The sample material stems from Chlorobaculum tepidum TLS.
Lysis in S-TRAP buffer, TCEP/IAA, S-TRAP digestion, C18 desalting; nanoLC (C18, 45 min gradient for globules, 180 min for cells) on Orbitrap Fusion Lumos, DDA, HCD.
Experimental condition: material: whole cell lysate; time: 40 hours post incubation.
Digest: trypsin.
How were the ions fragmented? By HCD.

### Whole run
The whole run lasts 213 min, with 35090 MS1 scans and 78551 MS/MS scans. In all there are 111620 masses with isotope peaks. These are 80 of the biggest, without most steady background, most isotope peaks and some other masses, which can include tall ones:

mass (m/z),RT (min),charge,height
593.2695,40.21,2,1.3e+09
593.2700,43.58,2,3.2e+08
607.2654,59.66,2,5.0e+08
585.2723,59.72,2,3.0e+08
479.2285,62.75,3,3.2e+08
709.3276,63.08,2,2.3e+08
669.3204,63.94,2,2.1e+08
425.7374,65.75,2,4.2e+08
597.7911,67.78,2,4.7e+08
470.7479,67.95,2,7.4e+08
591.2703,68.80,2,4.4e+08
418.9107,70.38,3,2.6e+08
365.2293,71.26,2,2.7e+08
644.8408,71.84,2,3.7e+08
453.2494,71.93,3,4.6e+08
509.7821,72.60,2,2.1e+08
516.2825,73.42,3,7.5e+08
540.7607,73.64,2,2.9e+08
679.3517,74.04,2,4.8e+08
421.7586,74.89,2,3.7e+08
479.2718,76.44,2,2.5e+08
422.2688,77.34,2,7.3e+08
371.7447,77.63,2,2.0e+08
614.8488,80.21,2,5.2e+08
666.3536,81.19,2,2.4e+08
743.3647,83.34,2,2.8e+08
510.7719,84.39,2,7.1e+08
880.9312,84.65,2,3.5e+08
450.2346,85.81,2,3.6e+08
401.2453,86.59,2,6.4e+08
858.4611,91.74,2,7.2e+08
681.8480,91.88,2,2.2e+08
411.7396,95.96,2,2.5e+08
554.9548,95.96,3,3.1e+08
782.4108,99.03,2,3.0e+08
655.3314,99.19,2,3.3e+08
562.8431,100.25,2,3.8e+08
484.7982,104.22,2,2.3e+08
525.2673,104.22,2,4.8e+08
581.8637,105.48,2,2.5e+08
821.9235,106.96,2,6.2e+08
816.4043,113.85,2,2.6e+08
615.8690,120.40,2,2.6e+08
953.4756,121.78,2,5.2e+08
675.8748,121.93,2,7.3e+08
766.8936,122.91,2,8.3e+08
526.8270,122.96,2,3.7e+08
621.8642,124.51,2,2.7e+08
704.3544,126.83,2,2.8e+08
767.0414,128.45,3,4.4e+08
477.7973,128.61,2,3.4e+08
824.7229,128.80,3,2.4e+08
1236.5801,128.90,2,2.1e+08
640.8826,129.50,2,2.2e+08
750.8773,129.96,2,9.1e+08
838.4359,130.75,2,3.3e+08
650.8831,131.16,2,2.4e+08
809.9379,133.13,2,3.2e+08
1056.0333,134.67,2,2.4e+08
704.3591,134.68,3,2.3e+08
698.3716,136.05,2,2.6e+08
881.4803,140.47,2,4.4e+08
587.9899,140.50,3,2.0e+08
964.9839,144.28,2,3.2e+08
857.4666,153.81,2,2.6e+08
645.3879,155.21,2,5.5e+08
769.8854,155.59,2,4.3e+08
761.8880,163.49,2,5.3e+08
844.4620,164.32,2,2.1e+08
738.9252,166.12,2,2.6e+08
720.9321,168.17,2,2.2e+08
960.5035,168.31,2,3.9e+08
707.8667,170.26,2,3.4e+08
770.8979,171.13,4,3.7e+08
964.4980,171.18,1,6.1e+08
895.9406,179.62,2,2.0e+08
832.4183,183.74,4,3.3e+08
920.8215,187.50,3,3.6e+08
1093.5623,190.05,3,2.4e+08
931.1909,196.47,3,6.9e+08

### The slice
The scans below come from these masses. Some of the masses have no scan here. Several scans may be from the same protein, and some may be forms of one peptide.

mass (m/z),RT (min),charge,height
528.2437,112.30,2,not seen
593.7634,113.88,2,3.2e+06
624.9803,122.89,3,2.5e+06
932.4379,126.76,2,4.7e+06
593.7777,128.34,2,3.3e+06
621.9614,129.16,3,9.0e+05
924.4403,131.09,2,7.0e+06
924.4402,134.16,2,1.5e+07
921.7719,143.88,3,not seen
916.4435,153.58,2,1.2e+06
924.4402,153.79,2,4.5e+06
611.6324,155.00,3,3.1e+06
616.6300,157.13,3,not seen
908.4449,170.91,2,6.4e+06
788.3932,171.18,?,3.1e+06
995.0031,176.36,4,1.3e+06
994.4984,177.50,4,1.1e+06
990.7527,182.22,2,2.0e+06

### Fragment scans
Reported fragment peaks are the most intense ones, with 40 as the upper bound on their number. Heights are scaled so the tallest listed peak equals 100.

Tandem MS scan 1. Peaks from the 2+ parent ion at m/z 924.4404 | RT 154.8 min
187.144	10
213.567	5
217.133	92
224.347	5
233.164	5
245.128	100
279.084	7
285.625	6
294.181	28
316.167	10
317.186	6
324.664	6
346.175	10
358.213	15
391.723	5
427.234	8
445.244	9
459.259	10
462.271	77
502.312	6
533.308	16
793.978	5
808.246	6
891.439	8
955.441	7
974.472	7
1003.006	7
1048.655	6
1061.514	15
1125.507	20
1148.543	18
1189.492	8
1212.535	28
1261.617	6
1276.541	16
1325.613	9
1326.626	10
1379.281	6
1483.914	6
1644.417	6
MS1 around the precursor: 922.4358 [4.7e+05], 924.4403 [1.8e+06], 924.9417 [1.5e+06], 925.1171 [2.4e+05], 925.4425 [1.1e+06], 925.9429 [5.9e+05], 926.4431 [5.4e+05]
Peak labels: a2 (187.144), y2 (294.181), int(PAF) (316.167), int(TPF) (346.175), int(PFI) (358.213), y4-NH3 (445.244), b4 (459.259), y4 (462.271), y5 (533.308), y9-CH4SO (891.439), y9 (955.441), y11-CH4SO (1125.507), y11 (1189.492), y12-CH4SO (1212.535), y12 (1276.541)
Suggested sequence: LTPFISSM(ox)GSM(ox)MAPAFK
Conf.: tentative, 55%
Close rivals: LTPFISSM(ox)GSMM(ox)APAFK, speculative, 35%
These differ only in where the modification sits.

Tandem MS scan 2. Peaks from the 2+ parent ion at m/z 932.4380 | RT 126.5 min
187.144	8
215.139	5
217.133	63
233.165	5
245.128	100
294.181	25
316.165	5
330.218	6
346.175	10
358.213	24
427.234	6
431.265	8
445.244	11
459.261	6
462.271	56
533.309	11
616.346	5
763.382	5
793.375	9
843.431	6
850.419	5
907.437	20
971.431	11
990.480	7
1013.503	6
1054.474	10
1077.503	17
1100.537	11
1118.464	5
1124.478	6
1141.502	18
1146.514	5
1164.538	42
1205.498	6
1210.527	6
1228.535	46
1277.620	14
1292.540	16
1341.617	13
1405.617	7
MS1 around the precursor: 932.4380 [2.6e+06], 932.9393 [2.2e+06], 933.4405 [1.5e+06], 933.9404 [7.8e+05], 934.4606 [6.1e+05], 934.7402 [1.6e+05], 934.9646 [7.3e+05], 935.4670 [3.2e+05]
Peak labels: a2 (187.144), b2 (215.139), y2 (294.181), int(PAF) (316.165), int(TPF) (346.175), int(PFI) (358.213), a4 (431.265), y4-NH3 (445.244), b4 (459.261), y4 (462.271), y5 (533.309), y9 (971.431), y10-CH4SO (1054.474), y10 (1118.464), y11-CH4SO (1141.502), y11 (1205.498), y12-CH4SO (1228.535), y12 (1292.540), y13-CH4SO (1341.617), y13 (1405.617)
Suggested sequence: LTPFISSM(ox)GSM(diox)MAPAFK
Conf.: tentative, 50%
Close rivals: LTPFISSM(ox)GSMM(diox)APAFK, speculative, 35%
These differ only in where the modification sits.

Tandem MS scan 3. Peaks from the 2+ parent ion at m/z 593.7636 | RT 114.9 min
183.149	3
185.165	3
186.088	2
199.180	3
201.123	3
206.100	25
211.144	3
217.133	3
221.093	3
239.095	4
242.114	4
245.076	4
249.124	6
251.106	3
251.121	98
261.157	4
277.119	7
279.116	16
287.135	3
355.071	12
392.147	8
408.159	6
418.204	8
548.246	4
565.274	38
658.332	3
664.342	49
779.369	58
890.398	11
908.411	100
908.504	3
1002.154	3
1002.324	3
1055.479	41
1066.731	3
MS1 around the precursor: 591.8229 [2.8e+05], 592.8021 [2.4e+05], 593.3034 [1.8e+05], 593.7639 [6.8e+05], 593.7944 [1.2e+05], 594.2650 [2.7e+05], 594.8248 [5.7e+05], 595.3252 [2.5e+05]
Peak labels: int(ED) (245.076), int(FE-CO) (249.124), a2 (251.121), int(FE) (277.119), b2 (279.116), y2-NH3 (287.135), int(FED) (392.147), b3 (408.159), y3 (418.204), y4-NH3 (548.246), y4 (565.274), y5 (664.342), y6 (779.369), y7-H2O (890.398), y7 (908.411), y8 (1055.479)
Suggested sequence: MFEDVFNER
Conf.: firm, 99%

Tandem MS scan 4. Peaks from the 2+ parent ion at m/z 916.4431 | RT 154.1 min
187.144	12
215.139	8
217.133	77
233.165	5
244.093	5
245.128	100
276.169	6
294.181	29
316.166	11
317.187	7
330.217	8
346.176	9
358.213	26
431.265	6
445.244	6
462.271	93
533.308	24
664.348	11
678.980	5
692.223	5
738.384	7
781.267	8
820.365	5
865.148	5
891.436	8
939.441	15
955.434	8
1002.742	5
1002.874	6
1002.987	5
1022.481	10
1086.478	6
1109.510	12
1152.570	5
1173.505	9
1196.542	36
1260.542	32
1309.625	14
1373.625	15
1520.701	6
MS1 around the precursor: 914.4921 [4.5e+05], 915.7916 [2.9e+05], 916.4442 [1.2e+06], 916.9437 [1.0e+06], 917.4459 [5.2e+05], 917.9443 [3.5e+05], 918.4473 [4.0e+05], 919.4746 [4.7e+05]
Peak labels: a2 (187.144), b2 (215.139), y2-H2O (276.169), y2 (294.181), int(PAF) (316.166), int(TPF) (346.176), int(PFI) (358.213), y4-NH3 (445.244), y4 (462.271), y5 (533.308), y6 (664.348), y9 (939.441), y10-CH4SO (1022.481), y10 (1086.478), y11-CH4SO (1109.510), y11 (1173.505), y12-CH4SO (1196.542), y12 (1260.542), y13-CH4SO (1309.625), y13 (1373.625), y14 (1520.701)
Suggested sequence: LTPFISSM(ox)GSMMAPAFK
Conf.: good, 90%
Close rivals: LTPFISSMGSM(ox)MAPAFK, speculative, 10%
These differ only in where the modification sits.

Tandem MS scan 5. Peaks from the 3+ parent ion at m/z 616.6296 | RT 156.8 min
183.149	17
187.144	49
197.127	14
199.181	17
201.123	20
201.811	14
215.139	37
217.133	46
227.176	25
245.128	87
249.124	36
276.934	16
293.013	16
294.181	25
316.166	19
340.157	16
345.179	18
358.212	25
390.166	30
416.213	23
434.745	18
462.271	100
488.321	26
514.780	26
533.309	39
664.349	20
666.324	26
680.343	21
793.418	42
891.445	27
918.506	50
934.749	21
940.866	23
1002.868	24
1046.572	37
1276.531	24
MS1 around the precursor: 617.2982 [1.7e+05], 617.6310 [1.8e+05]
Peak labels: a2 (187.144), b2-H2O (197.127), b2 (215.139), y2 (294.181), int(PAF) (316.166), int(PFI) (358.212), y4 (462.271), y5 (533.309), y6 (664.349), y9-CH4SO (891.445), y12 (1276.531)
Suggested sequence: LTPFISSM(ox)GSM(ox)MAPAFK
Conf.: tentative, 40%
Close rivals: LTPFISSM(ox)GSMM(ox)APAFK, speculative, 25%; LTPFISSMGSM(ox)M(ox)APAFK, speculative, 20%
These differ only in where the modification sits.

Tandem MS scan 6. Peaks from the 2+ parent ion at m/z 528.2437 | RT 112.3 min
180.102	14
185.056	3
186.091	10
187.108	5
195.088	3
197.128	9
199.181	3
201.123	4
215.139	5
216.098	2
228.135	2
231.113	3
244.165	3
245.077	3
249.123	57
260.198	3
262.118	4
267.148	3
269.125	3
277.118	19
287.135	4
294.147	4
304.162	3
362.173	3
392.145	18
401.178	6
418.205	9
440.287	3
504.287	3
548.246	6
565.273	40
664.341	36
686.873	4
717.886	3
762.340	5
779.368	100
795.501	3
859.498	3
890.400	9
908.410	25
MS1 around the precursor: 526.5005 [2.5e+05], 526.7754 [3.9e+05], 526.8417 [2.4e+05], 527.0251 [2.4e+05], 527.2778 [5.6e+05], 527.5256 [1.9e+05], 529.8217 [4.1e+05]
Against scan 3, this peptide measures about 131.04 Da lighter. The peaks in common include scan 3's y3, y4, y5, y6 and y7. Moved by the same mass: that scan's b3 to 277.118 (b2 here).
Peak labels: int(ED) (245.077), a2 (249.123), int(FN) (262.118), b2 (277.118), y2-NH3 (287.135), y2 (304.162), int(DVF) (362.173), b3 (392.145), y3-NH3 (401.178), y3 (418.205), y4-NH3 (548.246), y4 (565.273), y5 (664.341), y6-NH3 (762.340), y6 (779.368), y7-H2O (890.400), y7 (908.410)
Suggested sequence: FEDVFNER
Conf.: firm, 99%

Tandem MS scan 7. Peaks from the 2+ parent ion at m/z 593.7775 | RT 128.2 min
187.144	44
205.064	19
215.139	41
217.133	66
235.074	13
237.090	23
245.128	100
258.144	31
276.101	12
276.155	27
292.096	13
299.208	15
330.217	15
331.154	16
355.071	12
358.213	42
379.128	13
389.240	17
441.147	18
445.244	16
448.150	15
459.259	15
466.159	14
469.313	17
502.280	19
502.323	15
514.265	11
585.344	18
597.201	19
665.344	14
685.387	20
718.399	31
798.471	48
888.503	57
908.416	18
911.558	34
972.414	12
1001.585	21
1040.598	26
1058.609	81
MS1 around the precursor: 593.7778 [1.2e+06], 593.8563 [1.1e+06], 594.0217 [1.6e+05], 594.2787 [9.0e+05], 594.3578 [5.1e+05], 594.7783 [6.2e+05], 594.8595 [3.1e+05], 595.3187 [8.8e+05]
Peak labels: a2 (187.144), b2 (215.139), y2 (237.090), y3-H2O (276.101), y4 (441.147), b4 (459.259), y6-H2O (597.201), y9-CH4SO (908.416), y9 (972.414)
Suggested sequence: LTPFISSM(ox)GSM
Conf.: fair, 70%

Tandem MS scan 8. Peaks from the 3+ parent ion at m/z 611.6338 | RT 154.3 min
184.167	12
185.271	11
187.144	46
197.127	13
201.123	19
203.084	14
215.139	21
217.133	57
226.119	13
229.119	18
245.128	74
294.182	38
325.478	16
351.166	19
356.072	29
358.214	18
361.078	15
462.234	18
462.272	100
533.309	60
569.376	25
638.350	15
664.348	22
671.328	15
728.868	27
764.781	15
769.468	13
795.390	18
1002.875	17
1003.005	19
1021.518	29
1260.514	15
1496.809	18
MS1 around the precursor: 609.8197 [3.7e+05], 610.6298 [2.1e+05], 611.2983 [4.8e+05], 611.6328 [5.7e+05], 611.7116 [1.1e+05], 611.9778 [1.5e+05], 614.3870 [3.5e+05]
Peak labels: a2 (187.144), b2-H2O (197.127), b2 (215.139), y2 (294.182), int(PFI) (358.214), y4 (462.272), y5 (533.309), y6 (664.348), y7 (795.390)
Suggested sequence: LTPFISSM(ox)GSMMAPAFK via the M+1 peak
Conf.: good, 85%

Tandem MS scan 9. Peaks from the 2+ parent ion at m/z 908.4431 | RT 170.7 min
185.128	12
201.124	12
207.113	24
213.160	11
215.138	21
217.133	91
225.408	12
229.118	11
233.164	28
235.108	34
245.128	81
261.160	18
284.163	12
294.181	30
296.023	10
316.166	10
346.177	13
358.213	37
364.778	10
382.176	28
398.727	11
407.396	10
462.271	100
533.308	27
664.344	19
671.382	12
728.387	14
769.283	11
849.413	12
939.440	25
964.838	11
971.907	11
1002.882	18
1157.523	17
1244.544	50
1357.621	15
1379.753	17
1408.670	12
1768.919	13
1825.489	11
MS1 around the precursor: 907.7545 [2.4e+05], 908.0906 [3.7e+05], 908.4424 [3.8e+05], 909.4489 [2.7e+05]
Against scan 4, the neutral mass is about 16.00 Da lighter. Shared peaks include scan 4's b2, y2, y4, y5, y6 and y9. Moved by the same mass: that scan's y11 to 1157.523, y12 to 1244.544, y13 to 1357.621.
Peak labels: b2 (215.138), y2 (294.181), int(PAF) (316.166), int(TPF) (346.177), int(PFI) (358.213), y4 (462.271), y5 (533.308), y6 (664.344), b7-H2O (728.387), y9 (939.440), y11 (1157.523), y12 (1244.544), y13 (1357.621)
Suggested sequence: LTPFISSMGSMMAPAFK
Conf.: firm, 99%

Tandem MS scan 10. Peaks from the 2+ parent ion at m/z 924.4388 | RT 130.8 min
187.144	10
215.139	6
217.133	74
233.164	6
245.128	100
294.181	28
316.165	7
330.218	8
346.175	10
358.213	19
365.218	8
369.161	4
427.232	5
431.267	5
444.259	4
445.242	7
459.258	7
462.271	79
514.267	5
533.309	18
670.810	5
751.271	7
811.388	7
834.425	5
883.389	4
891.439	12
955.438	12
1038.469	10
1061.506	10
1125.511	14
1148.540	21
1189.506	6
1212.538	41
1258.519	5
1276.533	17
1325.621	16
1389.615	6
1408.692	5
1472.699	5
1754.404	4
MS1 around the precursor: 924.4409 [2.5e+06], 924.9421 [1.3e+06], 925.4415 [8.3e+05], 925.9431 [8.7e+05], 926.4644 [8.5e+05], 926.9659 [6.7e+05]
Against scan 4, this peptide measures about 15.99 Da heavier. The peaks in common include that scan's b2, y2, y4 and y5. Moved by the same mass: that scan's y9 to 955.438, y11 to 1189.506, y12 to 1276.533, y13 to 1389.615.
Peak labels: a2 (187.144), b2 (215.139), y2 (294.181), int(PAF) (316.165), int(TPF) (346.175), int(PFI) (358.213), y3 (365.218), a4 (431.267), y4-H2O (444.259), y4-NH3 (445.242), b4 (459.258), y4 (462.271), y5 (533.309), y7 (811.388), y9-CH4SO (891.439), y9 (955.438), y10-CH4SO (1038.469), y11-CH4SO (1125.511), y11 (1189.506), y12-CH4SO (1212.538), y12-H2O (1258.519), y12 (1276.533), y13-CH4SO (1325.621), y13 (1389.615), y14-CH4SO (1472.699)
Suggested sequence: LTPFISSM(ox)GSM(ox)MAPAFK
Conf.: tentative, 60%
Close rivals: LTPFISSM(ox)GSMM(ox)APAFK, speculative, 35%
These differ only in where the modification sits.

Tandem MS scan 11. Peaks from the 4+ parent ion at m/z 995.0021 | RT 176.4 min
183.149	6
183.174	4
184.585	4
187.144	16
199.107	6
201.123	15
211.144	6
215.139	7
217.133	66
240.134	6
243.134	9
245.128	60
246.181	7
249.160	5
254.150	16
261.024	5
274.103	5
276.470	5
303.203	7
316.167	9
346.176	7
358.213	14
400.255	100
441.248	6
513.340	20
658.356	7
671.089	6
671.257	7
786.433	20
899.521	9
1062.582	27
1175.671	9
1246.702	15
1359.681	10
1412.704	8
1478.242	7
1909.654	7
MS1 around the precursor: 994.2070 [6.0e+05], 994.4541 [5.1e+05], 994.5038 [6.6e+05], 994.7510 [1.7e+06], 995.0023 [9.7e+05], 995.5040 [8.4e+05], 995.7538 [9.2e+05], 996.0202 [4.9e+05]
Peak labels: int(IP-CO) (183.149), a2 (187.144), int(TP) (199.107), int(IS) (201.123), int(IP) (211.144), b2 (215.139), int(PF-CO) (217.133), int(APA) (240.134), int(PF) (245.128), y2 (246.181), int(PGV) (254.150), int(SAD) (274.103), y3 (303.203), int(PAF) (316.167), int(TPF) (346.176), int(PFI) (358.213), y4 (400.255), b4-H2O (441.248), y5 (513.340), int(PAFKVD) (658.356), y8 (786.433), y9 (899.521), y10 (1062.582), y11 (1175.671), y12 (1246.702)
Suggested sequence: LTPFISSM(ox)GSMMAPAFKVDISEDEKAIYLSADIPGVK via the M+2 peak
Conf.: speculative, 30%
Close rivals: LTPFISSMGSMM(ox)APAFKVDISEDEKAIYLSADIPGVK via the M+2 peak, speculative, 30%; LTPFISSMGSM(ox)MAPAFKVDISEDEKAIYLSADIPGVK via the M+2 peak, speculative, 30%
These differ only in where the modification sits.

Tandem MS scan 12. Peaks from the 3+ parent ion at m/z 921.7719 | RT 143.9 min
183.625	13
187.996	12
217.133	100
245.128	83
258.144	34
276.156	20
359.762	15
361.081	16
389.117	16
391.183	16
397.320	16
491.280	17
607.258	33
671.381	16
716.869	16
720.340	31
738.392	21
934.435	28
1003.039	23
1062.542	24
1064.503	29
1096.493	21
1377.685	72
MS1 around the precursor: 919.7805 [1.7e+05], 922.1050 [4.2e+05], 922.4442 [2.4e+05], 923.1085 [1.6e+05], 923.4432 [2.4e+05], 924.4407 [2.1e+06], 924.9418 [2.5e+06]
Peak labels: int(PF-CO) (217.133), int(PF) (245.128), y2-H2O (258.144), y2 (276.156), y3 (391.183), y5 (607.258), y6 (720.340), y8 (934.435), y9 (1062.542), y20²⁺ (1096.493), y12 (1377.685)
Suggested sequence: LTPFISSM(ox)GSM(ox)MAPAFKVDISEDEK
Conf.: speculative, 30%
Close rivals: LTPFISSM(ox)GSMM(ox)APAFKVDISEDEK, speculative, 30%; LTPFISSMGSM(ox)M(ox)APAFKVDISEDEK, speculative, 30%
These differ only in where the modification sits.

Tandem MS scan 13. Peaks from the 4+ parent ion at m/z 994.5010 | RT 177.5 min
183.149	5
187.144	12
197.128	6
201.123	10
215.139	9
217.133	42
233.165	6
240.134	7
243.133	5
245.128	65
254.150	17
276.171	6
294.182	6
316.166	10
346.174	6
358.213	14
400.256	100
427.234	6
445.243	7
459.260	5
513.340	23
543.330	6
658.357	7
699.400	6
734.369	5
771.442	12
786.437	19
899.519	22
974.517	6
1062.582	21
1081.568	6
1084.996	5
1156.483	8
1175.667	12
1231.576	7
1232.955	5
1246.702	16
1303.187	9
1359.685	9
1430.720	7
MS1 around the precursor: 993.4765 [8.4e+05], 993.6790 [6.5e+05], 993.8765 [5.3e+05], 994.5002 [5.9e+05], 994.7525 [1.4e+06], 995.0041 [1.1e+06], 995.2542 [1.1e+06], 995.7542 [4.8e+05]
Peak labels: a2 (187.144), b2-H2O (197.128), int(IS) (201.123), b2 (215.139), int(PF-CO) (217.133), int(APA) (240.134), int(PF) (245.128), int(PGV) (254.150), int(FK) (276.171), b3-H2O (294.182), int(PAF) (316.166), int(TPF) (346.174), int(PFI) (358.213), y4 (400.256), int(PFIS) (445.243), b4 (459.260), y5 (513.340), int(PAFKV) (543.330), int(PAFKVD) (658.357), y7 (699.400), y8 (786.437), y9 (899.519), y18²⁺ (974.517), y10 (1062.582), y20²⁺ (1081.568), y11 (1175.667), y12 (1246.702), y24²⁺ (1303.187)
Suggested sequence: LTPFISSM(ox)GSMMAPAFKVDISEDEKAIYLSADIPGVK
Conf.: speculative, 30%
Close rivals: LTPFISSMGSM(ox)MAPAFKVDISEDEKAIYLSADIPGVK, speculative, 30%; LTPFISSMGSMM(ox)APAFKVDISEDEKAIYLSADIPGVK, speculative, 30%
These differ only in where the modification sits.

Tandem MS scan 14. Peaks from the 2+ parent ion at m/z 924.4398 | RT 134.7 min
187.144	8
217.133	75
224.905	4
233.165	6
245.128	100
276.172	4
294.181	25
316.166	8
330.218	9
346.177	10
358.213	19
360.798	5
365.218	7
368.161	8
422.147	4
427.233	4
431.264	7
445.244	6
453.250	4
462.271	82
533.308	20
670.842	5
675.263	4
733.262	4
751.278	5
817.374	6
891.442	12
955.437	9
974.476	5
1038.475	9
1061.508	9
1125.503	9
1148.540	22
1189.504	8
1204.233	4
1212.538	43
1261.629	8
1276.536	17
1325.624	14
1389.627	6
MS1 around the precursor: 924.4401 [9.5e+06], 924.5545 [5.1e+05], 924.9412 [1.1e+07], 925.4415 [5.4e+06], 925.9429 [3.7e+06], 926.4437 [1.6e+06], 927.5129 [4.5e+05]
Compared with scan 4, this peptide measures about 15.99 Da heavier. The peaks in common include that scan's y2, y4 and y5. Moved by the same mass: that scan's y9 to 955.437, y11 to 1189.504, y12 to 1276.536, y13 to 1389.627.
Peak labels: a2 (187.144), y2-H2O (276.172), y2 (294.181), int(PAF) (316.166), int(TPF) (346.177), int(PFI) (358.213), y3 (365.218), y4-NH3 (445.244), y4 (462.271), y5 (533.308), y15²⁺ (817.374), y9-CH4SO (891.442), y9 (955.437), y10-CH4SO (1038.475), y11-CH4SO (1125.503), y11 (1189.504), y12-CH4SO (1212.538), y12 (1276.536), y13-CH4SO (1325.624), y13 (1389.627)
Suggested sequence: LTPFISSM(ox)GSM(ox)MAPAFK
Conf.: tentative, 60%
Close rivals: LTPFISSM(ox)GSMM(ox)APAFK, speculative, 35%
These differ only in where the modification sits.

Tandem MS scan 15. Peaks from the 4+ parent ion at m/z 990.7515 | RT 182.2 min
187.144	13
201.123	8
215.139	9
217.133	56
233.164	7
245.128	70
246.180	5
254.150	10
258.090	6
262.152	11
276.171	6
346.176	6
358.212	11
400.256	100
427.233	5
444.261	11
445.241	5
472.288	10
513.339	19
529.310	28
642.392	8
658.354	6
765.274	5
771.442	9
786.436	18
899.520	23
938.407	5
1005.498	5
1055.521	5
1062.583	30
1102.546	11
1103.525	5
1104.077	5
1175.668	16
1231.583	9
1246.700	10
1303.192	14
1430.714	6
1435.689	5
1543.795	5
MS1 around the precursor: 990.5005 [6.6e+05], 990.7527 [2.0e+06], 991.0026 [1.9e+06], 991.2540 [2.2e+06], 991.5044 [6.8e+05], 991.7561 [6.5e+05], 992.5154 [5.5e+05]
Peak labels: a2 (187.144), int(IS) (201.123), b2 (215.139), int(PF-CO) (217.133), int(PF) (245.128), y2 (246.180), int(PGV) (254.150), int(FK) (276.171), int(TPF) (346.176), int(PFI) (358.212), y4 (400.256), int(PAFK) (444.261), int(PFIS) (445.241), y5 (513.339), int(PAFKVD) (658.354), y8 (786.436), y9 (899.520), y10 (1062.583), y11 (1175.668), y12 (1246.700), y24²⁺ (1303.192)
Suggested sequence: LTPFISSMGSMMAPAFKVDISEDEKAIYLSADIPGVK via the M+1 peak
Conf.: good, 90%

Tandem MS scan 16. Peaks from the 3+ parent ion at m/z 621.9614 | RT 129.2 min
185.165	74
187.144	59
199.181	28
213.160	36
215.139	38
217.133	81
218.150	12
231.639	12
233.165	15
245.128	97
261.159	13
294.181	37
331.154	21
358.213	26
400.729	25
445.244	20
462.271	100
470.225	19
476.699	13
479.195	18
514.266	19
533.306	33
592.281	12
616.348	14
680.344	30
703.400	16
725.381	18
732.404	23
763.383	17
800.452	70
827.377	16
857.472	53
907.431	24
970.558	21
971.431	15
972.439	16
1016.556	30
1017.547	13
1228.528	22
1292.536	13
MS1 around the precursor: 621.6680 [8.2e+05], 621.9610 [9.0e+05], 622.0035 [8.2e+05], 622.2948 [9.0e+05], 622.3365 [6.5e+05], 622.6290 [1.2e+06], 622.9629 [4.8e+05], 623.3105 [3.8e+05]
Peak labels: a2 (187.144), b2 (215.139), y4²⁺ (231.639), y2 (294.181), int(PFI) (358.213), y4-NH3 (445.244), y4 (462.271), y5 (533.306), y7 (827.377), y9 (971.431), y9+i (972.439), y12-CH4SO (1228.528), y12 (1292.536)
Suggested sequence: LTPFISSM(ox)GSM(diox)MAPAFK
Conf.: speculative, 25%
Close rivals: LTPFISSM(ox)GSMM(diox)APAFK, speculative, 15%
These differ only in where the modification sits.

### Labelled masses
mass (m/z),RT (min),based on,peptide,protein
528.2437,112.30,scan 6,FEDVFNER,"Heat shock protein, Hsp20 family (Q8KB28)"
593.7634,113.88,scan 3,MFEDVFNER,"Heat shock protein, Hsp20 family (Q8KB28)"
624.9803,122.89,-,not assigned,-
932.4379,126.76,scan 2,LTPFISSM(ox)GSM(diox)MAPAFK (site uncertain),"Heat shock protein, Hsp20 family (Q8KB28)"
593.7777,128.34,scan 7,LTPFISSM(ox)GSM (uncertain),"Heat shock protein, Hsp20 family (Q8KB28), if the peptide is right"
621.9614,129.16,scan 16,LTPFISSM(ox)GSM(diox)MAPAFK (only a guess),"Heat shock protein, Hsp20 family (Q8KB28), if the peptide is right"
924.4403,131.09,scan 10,LTPFISSM(ox)GSM(ox)MAPAFK (site uncertain),"Heat shock protein, Hsp20 family (Q8KB28)"
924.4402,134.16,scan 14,LTPFISSM(ox)GSM(ox)MAPAFK (site uncertain),"Heat shock protein, Hsp20 family (Q8KB28)"
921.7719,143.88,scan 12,LTPFISSM(ox)GSM(ox)MAPAFKVDISEDEK (site uncertain),"Heat shock protein, Hsp20 family (Q8KB28)"
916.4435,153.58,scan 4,LTPFISSM(ox)GSMMAPAFK (site uncertain),"Heat shock protein, Hsp20 family (Q8KB28)"
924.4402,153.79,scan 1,LTPFISSM(ox)GSM(ox)MAPAFK (site uncertain),"Heat shock protein, Hsp20 family (Q8KB28)"
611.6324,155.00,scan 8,LTPFISSM(ox)GSMMAPAFK via the M+1 peak,"Heat shock protein, Hsp20 family (Q8KB28)"
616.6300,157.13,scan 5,LTPFISSM(ox)GSM(ox)MAPAFK (site uncertain),"Heat shock protein, Hsp20 family (Q8KB28)"
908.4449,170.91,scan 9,LTPFISSMGSMMAPAFK,"Heat shock protein, Hsp20 family (Q8KB28)"
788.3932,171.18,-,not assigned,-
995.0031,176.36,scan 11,LTPFISSM(ox)GSMMAPAFKVDISEDEKAIYLSADIPGVK via the M+2 peak (site uncertain),"Heat shock protein, Hsp20 family (Q8KB28)"
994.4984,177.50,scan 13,LTPFISSM(ox)GSMMAPAFKVDISEDEKAIYLSADIPGVK (site uncertain),"Heat shock protein, Hsp20 family (Q8KB28)"
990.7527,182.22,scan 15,LTPFISSMGSMMAPAFKVDISEDEKAIYLSADIPGVK via the M+1 peak,"Heat shock protein, Hsp20 family (Q8KB28)"

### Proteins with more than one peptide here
- Scans 1, 2, 3, 4, 5, 6, 8, 9, 10, 11, 12, 13, 14 and 15: 5 peptides of Heat shock protein, Hsp20 family (CT1970, Q8KB28). These scans cover residues 13-58 of its 142 residues. Scans 7 and 16 may belong here too.